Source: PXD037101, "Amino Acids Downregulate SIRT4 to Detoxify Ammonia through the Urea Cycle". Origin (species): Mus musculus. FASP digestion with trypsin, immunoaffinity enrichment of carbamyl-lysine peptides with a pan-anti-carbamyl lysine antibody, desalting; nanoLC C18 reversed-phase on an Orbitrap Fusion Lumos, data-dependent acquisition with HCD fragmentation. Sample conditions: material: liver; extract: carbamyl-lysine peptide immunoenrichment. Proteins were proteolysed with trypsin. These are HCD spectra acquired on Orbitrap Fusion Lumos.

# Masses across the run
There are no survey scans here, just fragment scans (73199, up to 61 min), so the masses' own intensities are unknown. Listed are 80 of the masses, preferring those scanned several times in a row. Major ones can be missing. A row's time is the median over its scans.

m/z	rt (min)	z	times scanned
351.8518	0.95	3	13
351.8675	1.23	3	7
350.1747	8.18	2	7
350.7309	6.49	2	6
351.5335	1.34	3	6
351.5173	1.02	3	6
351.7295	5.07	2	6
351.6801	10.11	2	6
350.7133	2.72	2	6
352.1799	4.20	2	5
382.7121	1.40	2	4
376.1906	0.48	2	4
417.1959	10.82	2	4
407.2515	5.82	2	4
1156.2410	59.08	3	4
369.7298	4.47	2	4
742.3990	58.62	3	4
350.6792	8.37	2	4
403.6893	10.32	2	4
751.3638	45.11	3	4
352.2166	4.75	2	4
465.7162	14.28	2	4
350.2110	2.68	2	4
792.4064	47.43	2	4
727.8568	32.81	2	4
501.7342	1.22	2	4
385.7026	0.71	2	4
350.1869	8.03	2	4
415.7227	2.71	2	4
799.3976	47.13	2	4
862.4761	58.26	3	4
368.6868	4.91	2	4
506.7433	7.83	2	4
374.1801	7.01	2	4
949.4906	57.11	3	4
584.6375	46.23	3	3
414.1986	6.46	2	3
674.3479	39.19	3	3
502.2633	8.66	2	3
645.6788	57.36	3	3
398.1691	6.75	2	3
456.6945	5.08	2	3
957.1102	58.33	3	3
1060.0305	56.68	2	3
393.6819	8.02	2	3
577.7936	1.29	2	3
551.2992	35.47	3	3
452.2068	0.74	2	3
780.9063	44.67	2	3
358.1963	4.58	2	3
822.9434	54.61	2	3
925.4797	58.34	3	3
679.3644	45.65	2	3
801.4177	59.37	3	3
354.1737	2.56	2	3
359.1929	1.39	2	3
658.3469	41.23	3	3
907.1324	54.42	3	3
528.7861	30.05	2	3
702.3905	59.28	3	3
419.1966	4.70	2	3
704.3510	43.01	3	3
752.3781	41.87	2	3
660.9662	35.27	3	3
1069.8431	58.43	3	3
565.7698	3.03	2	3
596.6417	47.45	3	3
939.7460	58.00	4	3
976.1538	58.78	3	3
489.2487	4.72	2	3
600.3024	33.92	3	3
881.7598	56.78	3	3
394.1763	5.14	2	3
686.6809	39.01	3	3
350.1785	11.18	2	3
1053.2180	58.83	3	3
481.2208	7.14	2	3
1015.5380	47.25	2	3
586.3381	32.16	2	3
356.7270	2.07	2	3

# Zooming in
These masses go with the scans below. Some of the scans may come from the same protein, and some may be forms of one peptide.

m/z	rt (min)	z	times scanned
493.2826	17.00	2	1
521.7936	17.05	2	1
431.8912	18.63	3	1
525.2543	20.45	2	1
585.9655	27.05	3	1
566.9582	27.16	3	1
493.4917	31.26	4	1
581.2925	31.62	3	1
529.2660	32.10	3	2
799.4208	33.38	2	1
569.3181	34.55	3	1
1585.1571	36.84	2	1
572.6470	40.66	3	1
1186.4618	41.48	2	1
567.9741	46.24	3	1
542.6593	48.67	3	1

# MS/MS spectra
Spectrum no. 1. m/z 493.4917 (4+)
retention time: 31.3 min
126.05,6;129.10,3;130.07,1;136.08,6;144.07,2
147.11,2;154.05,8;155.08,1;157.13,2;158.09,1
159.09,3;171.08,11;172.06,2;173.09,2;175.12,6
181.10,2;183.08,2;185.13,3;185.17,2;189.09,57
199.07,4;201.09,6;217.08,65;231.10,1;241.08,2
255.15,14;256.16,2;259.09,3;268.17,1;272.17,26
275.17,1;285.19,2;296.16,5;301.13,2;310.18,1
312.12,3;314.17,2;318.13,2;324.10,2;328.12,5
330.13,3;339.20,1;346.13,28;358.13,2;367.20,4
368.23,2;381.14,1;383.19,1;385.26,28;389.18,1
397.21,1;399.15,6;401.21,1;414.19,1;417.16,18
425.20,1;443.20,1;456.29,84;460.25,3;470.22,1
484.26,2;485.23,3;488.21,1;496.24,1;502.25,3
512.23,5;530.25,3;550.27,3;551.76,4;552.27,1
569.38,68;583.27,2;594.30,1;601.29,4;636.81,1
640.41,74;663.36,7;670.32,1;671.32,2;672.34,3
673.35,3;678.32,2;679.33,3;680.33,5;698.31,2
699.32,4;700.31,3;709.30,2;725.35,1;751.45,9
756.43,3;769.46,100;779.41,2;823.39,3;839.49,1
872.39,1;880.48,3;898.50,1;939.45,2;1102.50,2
Best hit: LVNADGEAVYC[Carbamidomethyl]K[Carbamidomethyl]FHYK
Posterior probability: 40%
Close rivals: nothing close
Protein: Catalase (Cat, P24270), if the peptide is right
Annotated peaks:
m/z 129.10: y1-H2O
m/z 136.08: imm(Y)
m/z 147.11: y1
m/z 185.17: a2
m/z 310.18: y2
m/z 470.22: y6++
m/z 496.24: b5-NH3
m/z 551.76: y7++
m/z 552.27: b6-H2O
m/z 594.30: y4
m/z 601.29: y8++
m/z 636.81: y9++
m/z 680.33: b12-H2O++
m/z 699.32: b7
m/z 779.41: y5
m/z 939.45: y6
m/z 1102.50: y7

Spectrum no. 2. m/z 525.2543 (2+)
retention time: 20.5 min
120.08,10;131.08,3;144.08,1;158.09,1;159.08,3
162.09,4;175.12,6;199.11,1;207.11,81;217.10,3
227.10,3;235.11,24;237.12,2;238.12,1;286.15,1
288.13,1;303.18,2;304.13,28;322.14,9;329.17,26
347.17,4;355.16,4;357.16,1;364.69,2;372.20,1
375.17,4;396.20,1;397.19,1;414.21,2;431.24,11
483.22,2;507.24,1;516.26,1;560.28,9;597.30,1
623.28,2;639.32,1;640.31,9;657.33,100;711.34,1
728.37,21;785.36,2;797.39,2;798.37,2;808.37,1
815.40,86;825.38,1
Best hit: SFSAPEQQR
Posterior probability: 99%
Close rivals: nothing close
Protein: Catalase (Cat, P24270)
Annotated peaks:
m/z 120.08: imm(F)
m/z 131.08: internal SA-CO
m/z 158.09: y1-NH3
m/z 159.08: internal SA
m/z 175.12: y1
m/z 199.11: internal PE-CO
m/z 207.11: a2
m/z 217.10: b2-H2O
m/z 227.10: internal PE
m/z 235.11: b2
m/z 286.15: y2-NH3
m/z 303.18: y2
m/z 304.13: b3-H2O
m/z 322.14: b3
m/z 329.17: y5++
m/z 355.16: internal PEQ
m/z 364.69: y6++
m/z 375.17: b4-H2O
m/z 414.21: y3-NH3
m/z 431.24: y3
m/z 483.22: internal PEQQ
m/z 560.28: y4
m/z 639.32: y5-H2O
m/z 640.31: y5-NH3
m/z 657.33: y5
m/z 711.34: y6-NH3
m/z 728.37: y6
m/z 797.39: y7-H2O
m/z 798.37: y7-NH3
m/z 815.40: y7

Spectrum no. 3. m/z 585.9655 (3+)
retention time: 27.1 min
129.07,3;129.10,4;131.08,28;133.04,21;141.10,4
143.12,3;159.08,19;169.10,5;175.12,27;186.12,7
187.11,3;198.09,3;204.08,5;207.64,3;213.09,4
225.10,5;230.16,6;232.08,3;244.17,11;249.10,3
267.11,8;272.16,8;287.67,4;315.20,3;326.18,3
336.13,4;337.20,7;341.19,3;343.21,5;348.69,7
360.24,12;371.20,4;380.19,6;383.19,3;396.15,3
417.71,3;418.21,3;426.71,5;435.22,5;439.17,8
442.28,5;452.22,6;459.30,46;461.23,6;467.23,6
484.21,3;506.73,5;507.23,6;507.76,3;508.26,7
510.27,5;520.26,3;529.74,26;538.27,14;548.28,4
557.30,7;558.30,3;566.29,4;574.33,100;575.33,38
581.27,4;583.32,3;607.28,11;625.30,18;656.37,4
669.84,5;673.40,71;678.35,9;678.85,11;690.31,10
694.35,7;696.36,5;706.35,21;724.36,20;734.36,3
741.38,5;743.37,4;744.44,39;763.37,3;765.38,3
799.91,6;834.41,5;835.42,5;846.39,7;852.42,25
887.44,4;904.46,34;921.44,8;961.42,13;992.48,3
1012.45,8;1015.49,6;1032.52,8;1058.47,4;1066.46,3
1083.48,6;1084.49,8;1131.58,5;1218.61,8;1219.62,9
Best hit: SALEHSVQC[Carbamidomethyl]AVDVK[Carbamidomethyl]R
Posterior probability: 90%
Close rivals: nothing close
Protein: Catalase (Cat, P24270)
Annotated peaks:
m/z 131.08: a2
m/z 133.04: imm(C(cam))
m/z 159.08: b2
m/z 169.10: internal SV-H2O
m/z 175.12: y1
m/z 187.11: internal SV
m/z 204.08: internal C[Carbamidomethyl]A-CO
m/z 225.10: internal HS
m/z 230.16: y3++
m/z 232.08: internal C[Carbamidomethyl]A
m/z 244.17: a3
m/z 249.10: internal EH-H2O
m/z 267.11: internal EH
m/z 272.16: b3
m/z 287.67: y4++
m/z 337.20: y5++
m/z 343.21: y2-NH3
m/z 360.24: y2
m/z 380.19: internal LEH
m/z 383.19: b4-H2O
m/z 417.71: b8-H2O++
m/z 426.71: b8++
m/z 442.28: y3-NH3
m/z 452.22: internal HSVQ
m/z 459.30: y3
m/z 467.23: internal LEHS
m/z 506.73: b9++
m/z 507.23: b9++ isotope
m/z 507.76: y8-H2O++
m/z 520.26: b5-H2O
m/z 557.30: y4-NH3
m/z 566.29: y9++
m/z 574.33: y4
m/z 607.28: b6-H2O
m/z 625.30: b6
m/z 656.37: y5-NH3
m/z 669.84: y11-NH3++
m/z 673.40: y5
m/z 678.35: y11++
m/z 678.85: y11++ isotope
m/z 706.35: b7-H2O
m/z 724.36: b7
m/z 734.36: y12-NH3++
m/z 744.44: y6
m/z 834.41: b8-H2O
m/z 835.42: b8-H2O isotope
m/z 852.42: b8
m/z 887.44: y7-NH3
m/z 904.46: y7
m/z 1012.45: b9
m/z 1015.49: y8-NH3
m/z 1032.52: y8
m/z 1066.46: b10-NH3
m/z 1083.48: b10
m/z 1084.49: b10 isotope
m/z 1131.58: y9
m/z 1218.61: y10
m/z 1219.62: y10 isotope

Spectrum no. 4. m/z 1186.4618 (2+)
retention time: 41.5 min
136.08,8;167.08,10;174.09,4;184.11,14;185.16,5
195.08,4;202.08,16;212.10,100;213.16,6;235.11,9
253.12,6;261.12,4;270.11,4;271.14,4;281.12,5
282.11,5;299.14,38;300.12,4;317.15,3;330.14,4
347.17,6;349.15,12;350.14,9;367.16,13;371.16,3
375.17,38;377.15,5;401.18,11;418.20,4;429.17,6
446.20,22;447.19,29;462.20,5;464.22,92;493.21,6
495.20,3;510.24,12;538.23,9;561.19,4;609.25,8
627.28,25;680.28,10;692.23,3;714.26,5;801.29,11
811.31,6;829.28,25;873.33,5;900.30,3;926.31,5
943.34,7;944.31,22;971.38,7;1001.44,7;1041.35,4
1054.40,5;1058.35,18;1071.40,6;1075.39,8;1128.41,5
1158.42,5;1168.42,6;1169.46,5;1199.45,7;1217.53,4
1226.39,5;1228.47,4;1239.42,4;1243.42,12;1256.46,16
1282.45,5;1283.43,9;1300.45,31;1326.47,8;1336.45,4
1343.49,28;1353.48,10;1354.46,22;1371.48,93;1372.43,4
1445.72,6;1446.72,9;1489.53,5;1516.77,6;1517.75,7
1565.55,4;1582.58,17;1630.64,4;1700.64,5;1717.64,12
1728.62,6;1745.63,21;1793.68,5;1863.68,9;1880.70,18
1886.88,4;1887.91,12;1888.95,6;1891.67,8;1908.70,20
Best hit: DGPMC[Carbamidomethyl]MHDNQGGAPNYYPNSF
Posterior probability: 99%
Close rivals: nothing close
Protein: Catalase (Cat, P24270)
Annotated peaks:
m/z 136.08: imm(Y)
m/z 174.09: internal NS-CO
m/z 184.11: internal PN-CO
m/z 202.08: internal NS
m/z 212.10: internal PN
m/z 235.11: y2-H2O
m/z 253.12: y2
m/z 261.12: internal YP
m/z 270.11: b3
m/z 281.12: internal PNS-H2O
m/z 299.14: internal PNS
m/z 349.15: y3-H2O
m/z 350.14: y3-NH3
m/z 367.16: y3
m/z 375.17: internal PNY
m/z 446.20: y4-H2O
m/z 447.19: y4-NH3
m/z 462.20: internal YPNS
m/z 464.22: y4
m/z 538.23: internal PNYY
m/z 561.19: b5
m/z 627.28: y5
m/z 692.23: b6
m/z 801.29: a7
m/z 829.28: b7
m/z 873.33: b16++
m/z 926.31: b8-H2O
m/z 944.31: b8
m/z 1001.44: y8
m/z 1058.35: b9
m/z 1226.39: b11-NH3
m/z 1243.42: b11
m/z 1282.45: b12-H2O
m/z 1283.43: b12-NH3
m/z 1300.45: b12
m/z 1343.49: a13
m/z 1353.48: b13-H2O
m/z 1354.46: b13-NH3
m/z 1371.48: b13
m/z 1565.55: b15-NH3
m/z 1582.58: b15
m/z 1728.62: b16-NH3
m/z 1745.63: b16
m/z 1891.67: b17-NH3
m/z 1908.70: b17

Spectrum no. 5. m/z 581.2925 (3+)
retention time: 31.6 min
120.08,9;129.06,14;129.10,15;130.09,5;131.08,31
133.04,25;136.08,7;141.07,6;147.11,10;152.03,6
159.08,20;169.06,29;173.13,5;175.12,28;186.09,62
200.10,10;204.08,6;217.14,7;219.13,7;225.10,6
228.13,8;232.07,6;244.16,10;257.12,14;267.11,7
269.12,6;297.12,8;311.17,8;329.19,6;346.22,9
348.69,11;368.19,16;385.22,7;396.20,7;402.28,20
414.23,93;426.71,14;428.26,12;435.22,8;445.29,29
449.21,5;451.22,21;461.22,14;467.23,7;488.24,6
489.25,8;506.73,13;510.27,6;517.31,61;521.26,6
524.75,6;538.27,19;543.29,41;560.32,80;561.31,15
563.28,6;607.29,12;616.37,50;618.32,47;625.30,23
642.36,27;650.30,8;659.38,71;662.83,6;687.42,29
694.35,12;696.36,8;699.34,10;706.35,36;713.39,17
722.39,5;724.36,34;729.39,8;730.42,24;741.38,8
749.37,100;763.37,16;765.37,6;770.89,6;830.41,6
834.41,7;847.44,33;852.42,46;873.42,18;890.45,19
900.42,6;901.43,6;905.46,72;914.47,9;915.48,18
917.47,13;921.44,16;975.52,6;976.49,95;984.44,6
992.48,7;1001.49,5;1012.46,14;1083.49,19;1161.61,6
Against scan 3, this peptide measures about 14.02 Da lighter. The peaks in common include scan 3's b6, b7, b8, b8++, b9, b9++, b10 and y1. Shifted by that mass: scan 3's y2 to 346.22, y3 to 445.29, y4 to 560.32, y5 to 659.38, y6 to 730.42.
Best hit: SALEHSVQC[Carbamidomethyl]AVDVK[Carbamyl]R
Posterior probability: 90%
Close rivals: nothing close
Protein: Catalase (Cat, P24270)
Annotated peaks:
m/z 131.08: a2
m/z 133.04: imm(C(cam))
m/z 141.07: b2-H2O
m/z 159.08: b2
m/z 175.12: y1
m/z 244.16: a3
m/z 329.19: y2-NH3
m/z 346.22: y2
m/z 426.71: b8++
m/z 428.26: y3-NH3
m/z 445.29: y3
m/z 506.73: b9++
m/z 510.27: a5
m/z 538.27: b5
m/z 543.29: y4-NH3
m/z 560.32: y4
m/z 607.29: b6-H2O
m/z 625.30: b6
m/z 642.36: y5-NH3
m/z 659.38: y5
m/z 662.83: y11-NH3++
m/z 696.36: a7
m/z 706.35: b7-H2O
m/z 713.39: y6-NH3
m/z 724.36: b7
m/z 730.42: y6
m/z 834.41: b8-H2O
m/z 852.42: b8
m/z 873.42: y7-NH3
m/z 890.45: y7
m/z 1001.49: y8-NH3
m/z 1012.46: b9
m/z 1083.49: b10

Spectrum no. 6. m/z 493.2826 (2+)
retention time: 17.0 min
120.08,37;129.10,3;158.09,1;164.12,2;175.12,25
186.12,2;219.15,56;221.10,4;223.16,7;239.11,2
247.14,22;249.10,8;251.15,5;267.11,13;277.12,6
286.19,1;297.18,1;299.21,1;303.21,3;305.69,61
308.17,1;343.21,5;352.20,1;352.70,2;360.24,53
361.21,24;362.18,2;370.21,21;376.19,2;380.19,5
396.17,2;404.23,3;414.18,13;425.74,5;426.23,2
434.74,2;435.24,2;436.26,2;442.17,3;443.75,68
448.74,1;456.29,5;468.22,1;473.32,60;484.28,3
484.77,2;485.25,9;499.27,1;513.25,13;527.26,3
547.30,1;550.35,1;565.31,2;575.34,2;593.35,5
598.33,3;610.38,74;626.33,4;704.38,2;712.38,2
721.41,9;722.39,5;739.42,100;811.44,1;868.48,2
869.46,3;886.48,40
Best hit: VFEHIGKR
Posterior probability: 99%
Close rivals: nothing close
Protein: Catalase (Cat, P24270)
Annotated peaks:
m/z 120.08: imm(F)
m/z 158.09: y1-NH3
m/z 175.12: y1
m/z 186.12: internal GK
m/z 219.15: a2
m/z 223.16: internal HI-CO
m/z 239.11: internal EH-CO
m/z 247.14: b2
m/z 251.15: internal HI
m/z 267.11: internal EH
m/z 277.12: internal FE
m/z 286.19: y2-NH3
m/z 297.18: y5-NH3++
m/z 299.21: internal IGK
m/z 303.21: y2
m/z 305.69: y5++
m/z 308.17: internal HIG
m/z 343.21: y3-NH3
m/z 360.24: y3
m/z 361.21: y6-H2O++
m/z 362.18: internal EHI-H2O
m/z 370.21: y6++
m/z 376.19: b3
m/z 380.19: internal EHI
m/z 396.17: internal FEH-H2O
m/z 414.18: internal FEH
m/z 434.74: y7-H2O++
m/z 435.24: y7-NH3++
m/z 436.26: internal HIGK
m/z 443.75: y7++
m/z 456.29: y4-NH3
m/z 473.32: y4
m/z 484.28: parent-H2O++
m/z 484.77: parent-NH3++
m/z 485.25: a4
m/z 513.25: b4
m/z 527.26: internal FEHI
m/z 593.35: y5-NH3
m/z 598.33: a5
m/z 610.38: y5
m/z 626.33: b5
m/z 721.41: y6-H2O
m/z 722.39: y6-NH3
m/z 739.42: y6
m/z 811.44: b7
m/z 868.48: y7-H2O
m/z 869.46: y7-NH3
m/z 886.48: y7

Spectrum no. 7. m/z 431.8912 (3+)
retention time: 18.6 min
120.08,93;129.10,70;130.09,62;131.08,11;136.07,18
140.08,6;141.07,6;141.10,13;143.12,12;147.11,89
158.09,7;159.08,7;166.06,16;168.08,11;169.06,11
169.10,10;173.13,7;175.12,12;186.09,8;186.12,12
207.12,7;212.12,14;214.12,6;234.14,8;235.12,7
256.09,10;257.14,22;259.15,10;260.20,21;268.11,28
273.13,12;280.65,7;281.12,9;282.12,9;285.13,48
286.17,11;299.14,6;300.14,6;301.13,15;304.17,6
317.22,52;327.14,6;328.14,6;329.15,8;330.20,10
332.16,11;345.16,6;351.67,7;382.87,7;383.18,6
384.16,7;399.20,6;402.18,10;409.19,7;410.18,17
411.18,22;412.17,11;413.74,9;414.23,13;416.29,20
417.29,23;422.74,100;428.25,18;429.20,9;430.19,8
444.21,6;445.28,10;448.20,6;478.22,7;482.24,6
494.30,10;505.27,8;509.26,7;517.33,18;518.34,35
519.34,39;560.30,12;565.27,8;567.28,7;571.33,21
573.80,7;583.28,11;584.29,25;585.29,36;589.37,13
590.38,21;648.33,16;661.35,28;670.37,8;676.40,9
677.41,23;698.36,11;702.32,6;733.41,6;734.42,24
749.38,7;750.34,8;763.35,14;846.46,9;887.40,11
Best hit: FHYK[Carbamidomethyl]TDQGIK
Posterior probability: 90%
Close rivals: nothing close
Protein: Catalase (Cat, P24270)
Annotated peaks:
m/z 120.08: imm(F)
m/z 129.10: y1-H2O
m/z 130.09: y1-NH3
m/z 136.07: imm(Y)
m/z 147.11: y1
m/z 257.14: a2
m/z 260.20: y2
m/z 280.65: y5++
m/z 285.13: b2
m/z 317.22: y3
m/z 382.87: y9+++
m/z 428.25: y4-NH3
m/z 430.19: b3-H2O
m/z 445.28: y4
m/z 448.20: b3
m/z 505.27: y8++
m/z 560.30: y5
m/z 565.27: b9-H2O++
m/z 573.80: y9++
m/z 661.35: y6
m/z 846.46: y7

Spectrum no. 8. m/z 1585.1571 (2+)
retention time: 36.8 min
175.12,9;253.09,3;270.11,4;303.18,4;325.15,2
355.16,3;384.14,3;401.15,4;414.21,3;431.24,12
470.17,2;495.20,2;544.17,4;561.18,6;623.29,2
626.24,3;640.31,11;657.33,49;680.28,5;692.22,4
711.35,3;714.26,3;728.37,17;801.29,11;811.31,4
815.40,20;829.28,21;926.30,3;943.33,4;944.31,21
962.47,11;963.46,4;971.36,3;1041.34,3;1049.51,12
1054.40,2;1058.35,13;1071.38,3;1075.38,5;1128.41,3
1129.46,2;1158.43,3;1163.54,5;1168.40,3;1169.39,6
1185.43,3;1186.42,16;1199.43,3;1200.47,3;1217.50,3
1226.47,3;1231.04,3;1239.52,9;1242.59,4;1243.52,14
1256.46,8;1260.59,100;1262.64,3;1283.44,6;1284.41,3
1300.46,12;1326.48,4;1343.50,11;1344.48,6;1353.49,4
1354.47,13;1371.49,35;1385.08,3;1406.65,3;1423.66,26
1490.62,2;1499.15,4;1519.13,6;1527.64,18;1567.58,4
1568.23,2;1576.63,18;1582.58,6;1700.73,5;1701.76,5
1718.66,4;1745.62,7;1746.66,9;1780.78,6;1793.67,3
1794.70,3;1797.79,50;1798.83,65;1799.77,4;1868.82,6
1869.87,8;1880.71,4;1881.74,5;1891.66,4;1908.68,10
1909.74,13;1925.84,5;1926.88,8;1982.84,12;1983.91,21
Against scan 4, this peptide measures about 797.39 Da heavier. Shared peaks include that scan's b3, b5, b6, b7, b8, b9, b12 and b13. Moved by the same mass: scan 4's y8 to 1798.83 (y15 here).
Best hit: DGPMC[Carbamidomethyl]MHDNQGGAPN[Deamidated]YYPNSFSAPEQQR
Posterior probability: 90%
Close rivals: nothing close
Protein: Catalase (Cat, P24270)
Annotated peaks:
m/z 175.12: y1
m/z 253.09: internal HD
m/z 270.11: b3
m/z 303.18: y2
m/z 401.15: b4
m/z 414.21: y3-NH3
m/z 431.24: y3
m/z 495.20: internal HDNQ
m/z 544.17: internal C[Carbamidomethyl]MHD
m/z 561.18: b5
m/z 640.31: y5-NH3
m/z 657.33: y5
m/z 692.22: b6
m/z 711.35: y6-NH3
m/z 728.37: y6
m/z 801.29: a7
m/z 815.40: y7
m/z 829.28: b7
m/z 926.30: b8-H2O
m/z 944.31: b8
m/z 962.47: y8
m/z 1041.34: b9-NH3
m/z 1049.51: y9
m/z 1058.35: b9
m/z 1163.54: y10
m/z 1168.40: b10-H2O
m/z 1169.39: b10-NH3
m/z 1186.42: b10
m/z 1231.04: y22-NH3++
m/z 1239.52: y22++
m/z 1242.59: y11-H2O
m/z 1260.59: y11
m/z 1283.44: b12-NH3
m/z 1300.46: b12
m/z 1343.50: a13
m/z 1353.49: b13-H2O
m/z 1354.47: b13-NH3
m/z 1371.49: b13
m/z 1385.08: y24++
m/z 1406.65: y12-NH3
m/z 1423.66: y12
m/z 1490.62: y26-NH3++
m/z 1499.15: y26++
m/z 1519.13: y27-NH3++
m/z 1527.64: y27++
m/z 1576.63: parent-NH3++
m/z 1701.76: y14
m/z 1746.66: b16
m/z 1780.78: y15-H2O
m/z 1798.83: y15
m/z 1869.87: y16
m/z 1891.66: b17-H2O
m/z 1909.74: b17
m/z 1926.88: y17
m/z 1983.91: y18

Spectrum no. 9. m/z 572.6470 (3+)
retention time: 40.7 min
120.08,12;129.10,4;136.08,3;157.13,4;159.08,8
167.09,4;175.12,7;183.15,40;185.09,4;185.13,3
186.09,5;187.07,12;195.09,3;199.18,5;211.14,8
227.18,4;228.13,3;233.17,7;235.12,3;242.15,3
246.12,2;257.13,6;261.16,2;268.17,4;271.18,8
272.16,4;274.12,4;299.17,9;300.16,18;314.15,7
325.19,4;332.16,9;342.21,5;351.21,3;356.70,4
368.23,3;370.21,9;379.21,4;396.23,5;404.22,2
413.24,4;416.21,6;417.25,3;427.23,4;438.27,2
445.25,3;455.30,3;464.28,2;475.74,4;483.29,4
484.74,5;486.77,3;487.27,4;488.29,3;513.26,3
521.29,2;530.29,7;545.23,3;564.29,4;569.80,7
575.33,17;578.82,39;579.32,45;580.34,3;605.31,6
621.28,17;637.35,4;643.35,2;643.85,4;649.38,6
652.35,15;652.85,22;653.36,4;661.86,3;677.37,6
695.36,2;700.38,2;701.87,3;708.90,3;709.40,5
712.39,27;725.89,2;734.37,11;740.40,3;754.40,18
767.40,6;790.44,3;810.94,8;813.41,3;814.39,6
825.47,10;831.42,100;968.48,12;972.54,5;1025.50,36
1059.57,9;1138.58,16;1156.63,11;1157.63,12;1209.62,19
Best hit: DAILFPSFIHSQK[Carbamidomethyl]R
Posterior probability: 35%
Close rivals: DALLFPSFIHSQK[Carbamidomethyl]R (confidence 35%)
Protein: Catalase (Cat, P24270), if the peptide is right
Annotated peaks for the leading candidate:
m/z 120.08: imm(F)
m/z 159.08: a2
m/z 175.12: y1
m/z 187.07: b2
m/z 272.16: a3
m/z 300.16: b3
m/z 314.15: internal FPS-H2O
m/z 332.16: internal FPS
m/z 356.70: y5++
m/z 413.24: b4
m/z 445.25: internal LFPS
m/z 486.77: y7++
m/z 487.27: y7++ isotope
m/z 488.29: y3
m/z 521.29: y8-H2O++
m/z 530.29: y8++
m/z 569.80: y9-H2O++
m/z 575.33: y4
m/z 578.82: y9++
m/z 579.32: y9++ isotope
m/z 643.35: y10-H2O++
m/z 643.85: y10-NH3++
m/z 652.35: y10++
m/z 652.85: y10++ isotope
m/z 695.36: y5-NH3
m/z 700.38: y11-NH3++
m/z 708.90: y11++
m/z 712.39: y5
m/z 825.47: y6
m/z 972.54: y7
m/z 1059.57: y8
m/z 1156.63: y9
m/z 1157.63: y9 isotope

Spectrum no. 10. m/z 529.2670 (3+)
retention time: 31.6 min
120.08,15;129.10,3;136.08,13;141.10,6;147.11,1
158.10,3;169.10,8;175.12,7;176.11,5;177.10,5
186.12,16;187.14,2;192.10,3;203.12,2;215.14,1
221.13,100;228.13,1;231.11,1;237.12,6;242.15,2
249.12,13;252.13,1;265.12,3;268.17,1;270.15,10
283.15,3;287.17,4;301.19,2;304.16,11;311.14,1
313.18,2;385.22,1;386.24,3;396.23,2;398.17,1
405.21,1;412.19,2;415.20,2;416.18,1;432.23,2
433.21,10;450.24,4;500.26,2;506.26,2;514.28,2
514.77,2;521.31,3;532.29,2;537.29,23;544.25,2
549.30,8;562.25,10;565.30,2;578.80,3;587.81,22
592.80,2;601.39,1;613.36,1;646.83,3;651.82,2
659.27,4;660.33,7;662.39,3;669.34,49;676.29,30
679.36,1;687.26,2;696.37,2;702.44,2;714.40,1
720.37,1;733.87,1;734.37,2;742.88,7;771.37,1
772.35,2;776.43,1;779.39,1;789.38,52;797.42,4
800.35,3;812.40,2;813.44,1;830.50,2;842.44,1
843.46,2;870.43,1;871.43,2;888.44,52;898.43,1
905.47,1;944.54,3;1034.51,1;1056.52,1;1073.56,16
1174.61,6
Best hit: TFYTK[Carbamidomethyl]VLNEEER
Posterior probability: 90%
Close rivals: nothing close
Protein: Catalase (Cat, P24270)
Annotated peaks:
m/z 120.08: imm(F)
m/z 136.08: imm(Y)
m/z 158.10: y1-NH3
m/z 175.12: y1
m/z 221.13: a2
m/z 228.13: internal LN
m/z 231.11: b2-H2O
m/z 237.12: internal YT-CO
m/z 249.12: b2
m/z 265.12: internal YT
m/z 283.15: internal FY-CO
m/z 287.17: internal TK[Carbamidomethyl]
m/z 304.16: y2
m/z 311.14: internal FY
m/z 386.24: internal TK[Carbamidomethyl]V
m/z 412.19: b3
m/z 415.20: y3-H2O
m/z 432.23: internal YTK[Carbamidomethyl]-H2O
m/z 433.21: y3
m/z 450.24: internal YTK[Carbamidomethyl]
m/z 537.29: y8++
m/z 549.30: internal YTK[Carbamidomethyl]V
m/z 562.25: y4
m/z 578.80: y9-H2O++
m/z 587.81: y9++
m/z 659.27: y5-NH3
m/z 660.33: y10-H2O++
m/z 669.34: y10++
m/z 676.29: y5
m/z 733.87: y11-H2O++
m/z 734.37: y11-NH3++
m/z 742.88: y11++
m/z 771.37: y6-H2O
m/z 772.35: y6-NH3
m/z 789.38: y6
m/z 797.42: b6
m/z 870.43: y7-H2O
m/z 871.43: y7-NH3
m/z 888.44: y7
m/z 1073.56: y8
m/z 1174.61: y9

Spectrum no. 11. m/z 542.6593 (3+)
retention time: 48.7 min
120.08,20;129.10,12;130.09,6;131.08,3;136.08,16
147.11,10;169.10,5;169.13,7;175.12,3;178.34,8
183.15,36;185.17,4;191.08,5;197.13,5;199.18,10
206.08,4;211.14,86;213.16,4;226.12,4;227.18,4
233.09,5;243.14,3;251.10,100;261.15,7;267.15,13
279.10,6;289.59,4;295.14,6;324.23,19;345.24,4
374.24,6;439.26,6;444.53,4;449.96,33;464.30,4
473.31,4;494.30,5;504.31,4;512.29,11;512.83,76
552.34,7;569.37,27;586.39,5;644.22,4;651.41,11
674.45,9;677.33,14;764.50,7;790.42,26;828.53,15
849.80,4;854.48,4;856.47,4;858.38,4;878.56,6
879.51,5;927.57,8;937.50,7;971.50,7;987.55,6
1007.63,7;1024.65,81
Best hit: DYPLIPVGK[Carbamidomethyl]LVLNK
Posterior probability: 75%
Close rivals: nothing close
Protein: Catalase (Cat, P24270), if the peptide is right
Annotated peaks:
m/z 129.10: y1-H2O
m/z 130.09: y1-NH3
m/z 131.08: y2++
m/z 136.08: imm(Y)
m/z 147.11: y1
m/z 169.13: internal PV-CO
m/z 183.15: internal PL-CO
m/z 185.17: internal LV-CO
m/z 197.13: internal PV
m/z 199.18: internal LI-CO
m/z 211.14: internal PL
m/z 213.16: internal LV
m/z 227.18: internal LI
m/z 243.14: y2-H2O
m/z 251.10: a2
m/z 261.15: y2
m/z 279.10: b2
m/z 324.23: internal PLI
m/z 374.24: y3
m/z 439.26: internal PVGK[Carbamidomethyl]
m/z 449.96: y12+++
m/z 464.30: y8++
m/z 473.31: y4
m/z 504.31: y9-NH3++
m/z 512.29: b9-NH3++
m/z 512.83: y9++
m/z 569.37: y10++
m/z 586.39: y5
m/z 674.45: y12++
m/z 828.53: y7
m/z 1007.63: y9-NH3
m/z 1024.65: y9

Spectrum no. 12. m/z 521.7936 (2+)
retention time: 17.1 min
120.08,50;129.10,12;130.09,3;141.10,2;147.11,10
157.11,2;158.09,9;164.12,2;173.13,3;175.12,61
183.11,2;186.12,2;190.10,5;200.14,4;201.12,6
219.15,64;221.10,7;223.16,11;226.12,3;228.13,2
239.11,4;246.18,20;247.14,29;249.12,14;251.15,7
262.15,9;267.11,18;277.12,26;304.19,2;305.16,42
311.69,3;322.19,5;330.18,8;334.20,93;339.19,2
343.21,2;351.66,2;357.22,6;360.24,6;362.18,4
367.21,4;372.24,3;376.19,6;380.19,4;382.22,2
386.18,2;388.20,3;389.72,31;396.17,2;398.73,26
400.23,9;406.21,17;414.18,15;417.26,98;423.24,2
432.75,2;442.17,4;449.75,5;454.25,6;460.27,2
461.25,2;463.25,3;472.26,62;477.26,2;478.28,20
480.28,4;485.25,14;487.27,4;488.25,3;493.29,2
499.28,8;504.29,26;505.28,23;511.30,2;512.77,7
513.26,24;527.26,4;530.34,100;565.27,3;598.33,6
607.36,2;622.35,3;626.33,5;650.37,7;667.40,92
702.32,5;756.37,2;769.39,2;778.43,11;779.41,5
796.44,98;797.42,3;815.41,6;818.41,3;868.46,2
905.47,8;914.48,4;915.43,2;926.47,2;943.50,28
Relative to scan 6, this peptide measures about 57.02 Da heavier. The peaks in common include that scan's b2, b5 and y1. Shifted by that mass, divided by the ion's charge: scan 6's y2 to 360.24, y3 to 417.26, y4 to 530.34, y5 to 667.40, y5++ to 334.20.
Best hit: VFEHIGK[Carbamidomethyl]R
Posterior probability: 90%
Close rivals: nothing close
Protein: Catalase (Cat, P24270)
Annotated peaks:
m/z 120.08: imm(F)
m/z 157.11: y1-H2O
m/z 158.09: y1-NH3
m/z 175.12: y1
m/z 219.15: a2
m/z 223.16: internal HI-CO
m/z 239.11: internal EH-CO
m/z 247.14: b2
m/z 251.15: internal HI
m/z 267.11: internal EH
m/z 277.12: internal FE
m/z 334.20: y5++
m/z 343.21: y2-NH3
m/z 360.24: y2
m/z 362.18: internal EHI-H2O
m/z 380.19: internal EHI
m/z 389.72: y6-H2O++
m/z 398.73: y6++
m/z 400.23: y3-NH3
m/z 414.18: internal FEH
m/z 417.26: y3
m/z 463.25: y7-H2O++
m/z 472.26: y7++
m/z 493.29: internal HIGK[Carbamidomethyl]
m/z 527.26: internal FEHI
m/z 530.34: y4
m/z 598.33: a5
m/z 626.33: b5
m/z 650.37: y5-NH3
m/z 667.40: y5
m/z 778.43: y6-H2O
m/z 779.41: y6-NH3
m/z 796.44: y6
m/z 943.50: y7

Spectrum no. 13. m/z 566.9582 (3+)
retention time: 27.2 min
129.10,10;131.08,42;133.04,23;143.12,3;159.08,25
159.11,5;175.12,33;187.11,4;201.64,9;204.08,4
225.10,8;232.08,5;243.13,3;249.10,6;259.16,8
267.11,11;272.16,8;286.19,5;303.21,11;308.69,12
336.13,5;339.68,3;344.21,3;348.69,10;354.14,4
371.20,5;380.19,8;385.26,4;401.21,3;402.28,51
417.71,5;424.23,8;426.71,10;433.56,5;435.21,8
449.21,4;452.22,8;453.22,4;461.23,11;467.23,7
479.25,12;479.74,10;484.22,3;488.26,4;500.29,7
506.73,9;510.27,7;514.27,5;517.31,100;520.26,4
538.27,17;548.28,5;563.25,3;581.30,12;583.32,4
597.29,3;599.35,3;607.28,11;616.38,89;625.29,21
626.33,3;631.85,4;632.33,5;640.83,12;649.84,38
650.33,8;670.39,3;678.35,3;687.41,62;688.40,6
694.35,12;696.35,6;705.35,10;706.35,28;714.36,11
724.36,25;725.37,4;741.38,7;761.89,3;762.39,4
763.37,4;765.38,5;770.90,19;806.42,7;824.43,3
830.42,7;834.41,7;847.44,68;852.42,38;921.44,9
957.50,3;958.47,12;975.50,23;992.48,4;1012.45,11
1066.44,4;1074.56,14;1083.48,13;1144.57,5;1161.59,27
Against scan 3, this peptide measures about 57.02 Da lighter. Shared peaks include that scan's b6, b7, b8, b8++, b9, b9++, b10 and y1. Moved by the same mass, divided by the ion's charge: that scan's y2 to 303.21, y3 to 402.28, y3++ to 201.64, y4 to 517.31, y4++ to 259.16.
Best hit: SALEHSVQC[Carbamidomethyl]AVDVKR
Posterior probability: 99%
Close rivals: nothing close
Protein: Catalase (Cat, P24270)
Annotated peaks:
m/z 131.08: a2
m/z 133.04: imm(C(cam))
m/z 159.08: b2
m/z 159.11: internal SV-CO
m/z 175.12: y1
m/z 187.11: internal SV
m/z 201.64: y3++
m/z 204.08: internal C[Carbamidomethyl]A-CO
m/z 225.10: internal HS
m/z 232.08: internal C[Carbamidomethyl]A
m/z 243.13: internal LE
m/z 249.10: internal EH-H2O
m/z 259.16: y4++
m/z 267.11: internal EH
m/z 272.16: b3
m/z 286.19: y2-NH3
m/z 303.21: y2
m/z 308.69: y5++
m/z 336.13: internal EHS-H2O
m/z 344.21: y6++
m/z 354.14: internal EHS
m/z 380.19: internal LEH
m/z 385.26: y3-NH3
m/z 401.21: b4
m/z 402.28: y3
m/z 417.71: b8-H2O++
m/z 424.23: y7++
m/z 426.71: b8++
m/z 452.22: internal HSVQ
m/z 467.23: internal LEHS
m/z 479.25: y8-H2O++
m/z 479.74: y8-NH3++
m/z 488.26: y8++
m/z 500.29: y4-NH3
m/z 506.73: b9++
m/z 514.27: y13+++
m/z 517.31: y4
m/z 599.35: y5-NH3
m/z 607.28: b6-H2O
m/z 616.38: y5
m/z 625.29: b6
m/z 640.83: y11-H2O++
m/z 649.84: y11++
m/z 670.39: y6-NH3
m/z 687.41: y6
m/z 705.35: y12-H2O++
m/z 706.35: b7-H2O
m/z 714.36: y12++
m/z 724.36: b7
m/z 761.89: y13-H2O++
m/z 762.39: y13-NH3++
m/z 770.90: y13++
m/z 806.42: y14++
m/z 824.43: a8
m/z 830.42: y7-NH3
m/z 834.41: b8-H2O
m/z 847.44: y7
m/z 852.42: b8
m/z 957.50: y8-H2O
m/z 958.47: y8-NH3
m/z 975.50: y8
m/z 1012.45: b9
m/z 1074.56: y9
m/z 1083.48: b10
m/z 1144.57: y10-NH3
m/z 1161.59: y10

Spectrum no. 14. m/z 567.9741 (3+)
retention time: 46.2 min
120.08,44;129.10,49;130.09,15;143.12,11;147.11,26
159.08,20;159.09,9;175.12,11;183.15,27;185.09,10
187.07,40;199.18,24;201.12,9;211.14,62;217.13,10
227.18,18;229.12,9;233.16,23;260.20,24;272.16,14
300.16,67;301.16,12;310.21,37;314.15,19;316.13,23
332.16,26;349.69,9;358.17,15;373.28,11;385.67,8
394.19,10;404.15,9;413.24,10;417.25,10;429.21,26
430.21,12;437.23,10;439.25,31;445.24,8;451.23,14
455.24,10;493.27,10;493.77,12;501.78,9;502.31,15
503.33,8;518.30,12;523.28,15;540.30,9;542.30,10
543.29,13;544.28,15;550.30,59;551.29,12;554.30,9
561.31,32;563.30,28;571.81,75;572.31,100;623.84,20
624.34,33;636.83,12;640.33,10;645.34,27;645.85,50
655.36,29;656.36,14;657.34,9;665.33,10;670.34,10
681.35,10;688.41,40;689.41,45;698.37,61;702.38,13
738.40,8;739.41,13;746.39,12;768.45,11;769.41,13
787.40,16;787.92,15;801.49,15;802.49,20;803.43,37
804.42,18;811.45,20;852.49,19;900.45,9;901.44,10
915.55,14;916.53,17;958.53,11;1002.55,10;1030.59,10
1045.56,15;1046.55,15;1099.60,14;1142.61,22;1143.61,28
Best hit: DAILFPSFIHSQK[Carbamyl]R
Posterior probability: 45%
Close rivals: DALLFPSFIHSQK[Carbamyl]R (confidence 45%)
Protein: Catalase (Cat, P24270)
Annotated peaks for the leading candidate:
m/z 120.08: imm(F)
m/z 159.08: a2
m/z 175.12: y1
m/z 187.07: b2
m/z 272.16: a3
m/z 300.16: b3
m/z 314.15: internal FPS-H2O
m/z 332.16: internal FPS
m/z 349.69: y5++
m/z 413.24: b4
m/z 445.24: internal LFPS
m/z 523.28: y8++
m/z 542.30: b5-H2O
m/z 543.29: y4-H2O
m/z 544.28: y4-NH3
m/z 561.31: y4
m/z 563.30: y9-NH3++
m/z 571.81: y9++
m/z 572.31: y9++ isotope
m/z 636.83: y10-NH3++
m/z 645.34: y10++
m/z 670.34: b12-NH3++
m/z 681.35: y5-NH3
m/z 698.37: y5
m/z 811.45: y6
m/z 958.53: y7
m/z 1045.56: y8
m/z 1142.61: y9
m/z 1143.61: y9 isotope

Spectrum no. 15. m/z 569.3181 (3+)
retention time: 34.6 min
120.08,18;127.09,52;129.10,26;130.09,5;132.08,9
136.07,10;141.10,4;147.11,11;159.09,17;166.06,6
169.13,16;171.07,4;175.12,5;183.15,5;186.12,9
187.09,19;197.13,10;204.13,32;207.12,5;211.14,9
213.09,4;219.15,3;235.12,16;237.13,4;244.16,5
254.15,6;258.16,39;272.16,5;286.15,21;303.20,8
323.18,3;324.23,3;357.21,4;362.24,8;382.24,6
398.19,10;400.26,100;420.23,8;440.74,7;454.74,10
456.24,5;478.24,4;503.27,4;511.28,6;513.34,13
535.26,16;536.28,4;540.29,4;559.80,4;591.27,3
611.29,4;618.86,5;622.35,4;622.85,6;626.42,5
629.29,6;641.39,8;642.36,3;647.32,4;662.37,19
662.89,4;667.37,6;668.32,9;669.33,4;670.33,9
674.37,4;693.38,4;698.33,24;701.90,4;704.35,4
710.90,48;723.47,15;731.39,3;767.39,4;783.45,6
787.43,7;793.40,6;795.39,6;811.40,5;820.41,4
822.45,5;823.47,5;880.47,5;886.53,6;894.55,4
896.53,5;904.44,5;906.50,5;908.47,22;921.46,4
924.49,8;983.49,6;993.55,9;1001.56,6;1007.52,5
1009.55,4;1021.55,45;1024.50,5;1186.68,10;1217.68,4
Best hit: VWPHK[Carbamidomethyl]DYPLIPVGK
Posterior probability: 90%
Close rivals: nothing close
Protein: Catalase (Cat, P24270)
Annotated peaks:
m/z 129.10: y1-H2O
m/z 130.09: y1-NH3
m/z 136.07: imm(Y)
m/z 147.11: y1
m/z 159.09: imm(W)
m/z 186.12: y2-H2O
m/z 204.13: y2
m/z 254.15: internal PVG
m/z 258.16: a2
m/z 286.15: b2
m/z 303.20: y3
m/z 324.23: internal PLI
m/z 362.24: y7++
m/z 382.24: y4-H2O
m/z 400.26: y4
m/z 513.34: y5
m/z 535.26: internal PHK[Carbamidomethyl]D
m/z 626.42: y6
m/z 662.37: y11++
m/z 698.33: internal PHK[Carbamidomethyl]DY
m/z 701.90: y12-H2O++
m/z 710.90: y12++
m/z 723.47: y7
m/z 820.41: b6
m/z 1001.56: y9
m/z 1186.68: y10

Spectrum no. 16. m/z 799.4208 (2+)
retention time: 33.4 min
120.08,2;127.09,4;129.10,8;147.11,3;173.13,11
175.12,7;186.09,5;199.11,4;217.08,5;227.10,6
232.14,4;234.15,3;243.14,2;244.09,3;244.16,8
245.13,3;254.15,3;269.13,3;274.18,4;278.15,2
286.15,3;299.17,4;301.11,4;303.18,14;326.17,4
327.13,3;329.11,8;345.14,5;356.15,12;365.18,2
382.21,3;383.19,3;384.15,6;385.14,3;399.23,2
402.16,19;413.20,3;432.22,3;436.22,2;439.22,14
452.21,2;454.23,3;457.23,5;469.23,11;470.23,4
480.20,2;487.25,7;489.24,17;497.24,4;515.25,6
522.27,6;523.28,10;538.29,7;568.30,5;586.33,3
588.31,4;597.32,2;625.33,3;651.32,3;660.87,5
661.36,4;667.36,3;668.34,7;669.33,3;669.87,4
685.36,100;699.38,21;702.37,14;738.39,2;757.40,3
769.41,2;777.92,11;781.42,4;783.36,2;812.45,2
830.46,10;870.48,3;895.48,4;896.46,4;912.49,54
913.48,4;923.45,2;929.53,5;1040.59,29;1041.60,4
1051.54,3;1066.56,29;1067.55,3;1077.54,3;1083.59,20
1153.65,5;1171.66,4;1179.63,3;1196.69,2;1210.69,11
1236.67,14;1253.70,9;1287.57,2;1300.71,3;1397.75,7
Best hit: TDQGIK[Carbamyl]NLPVGEAGR
Posterior probability: 90%
Close rivals: nothing close
Protein: Catalase (Cat, P24270)
Annotated peaks:
m/z 175.12: y1
m/z 186.09: internal QG
m/z 217.08: b2
m/z 232.14: y2
m/z 244.09: internal DQ
m/z 254.15: internal PVG
m/z 286.15: y3-NH3
m/z 299.17: internal QGI
m/z 301.11: internal DQG
m/z 303.18: y3
m/z 327.13: b3-H2O
m/z 345.14: b3
m/z 383.19: internal PVGE
m/z 384.15: b4-H2O
m/z 385.14: b4-NH3
m/z 399.23: internal IK[Carbamyl]N
m/z 402.16: b4
m/z 432.22: y4
m/z 454.23: internal PVGEA
m/z 487.25: a5
m/z 489.24: y5
m/z 497.24: b5-H2O
m/z 515.25: b5
m/z 588.31: y6
m/z 667.36: y7-H2O
m/z 668.34: b6-H2O
m/z 685.36: y7
m/z 781.42: y8-NH3
m/z 783.36: b7-NH3
m/z 912.49: y9
m/z 913.48: b8
m/z 1066.56: y10-NH3
m/z 1083.59: y10
m/z 1236.67: y12-NH3
m/z 1253.70: y12

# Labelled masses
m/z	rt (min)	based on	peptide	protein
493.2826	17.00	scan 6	VFEHIGKR	Cat
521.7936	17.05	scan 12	VFEHIGK[Carbamidomethyl]R	Cat
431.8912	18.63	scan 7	FHYK[Carbamidomethyl]TDQGIK	Cat
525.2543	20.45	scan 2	SFSAPEQQR	Cat
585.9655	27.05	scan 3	SALEHSVQC[Carbamidomethyl]AVDVK[Carbamidomethyl]R	Cat
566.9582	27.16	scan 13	SALEHSVQC[Carbamidomethyl]AVDVKR	Cat
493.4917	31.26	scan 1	LVNADGEAVYC[Carbamidomethyl]K[Carbamidomethyl]FHYK (only a guess)	Cat, if the peptide is right
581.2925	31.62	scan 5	SALEHSVQC[Carbamidomethyl]AVDVK[Carbamyl]R	Cat
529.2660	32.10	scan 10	TFYTK[Carbamidomethyl]VLNEEER	Cat
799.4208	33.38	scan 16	TDQGIK[Carbamyl]NLPVGEAGR	Cat
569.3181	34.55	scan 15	VWPHK[Carbamidomethyl]DYPLIPVGK	Cat
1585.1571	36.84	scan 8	DGPMC[Carbamidomethyl]MHDNQGGAPN[Deamidated]YYPNSFSAPEQQR	Cat
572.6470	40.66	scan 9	DAILFPSFIHSQK[Carbamidomethyl]R (only a guess)	Cat, if the peptide is right
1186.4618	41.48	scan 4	DGPMC[Carbamidomethyl]MHDNQGGAPNYYPNSF	Cat
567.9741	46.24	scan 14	DAILFPSFIHSQK[Carbamyl]R (I or L uncertain)	Cat
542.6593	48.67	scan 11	DYPLIPVGK[Carbamidomethyl]LVLNK (uncertain)	Cat, if the peptide is right

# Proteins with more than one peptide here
- Scans 2, 3, 4, 5, 6, 7, 8, 10, 12, 13, 14, 15 and 16: 10 peptides of Catalase (Cat, P24270). These scans cover residues 99-106, 157-170, 234-252, 302-315, 389-431 and 445-456 of its 527 residues. Scans 1, 9 and 11 may belong here too.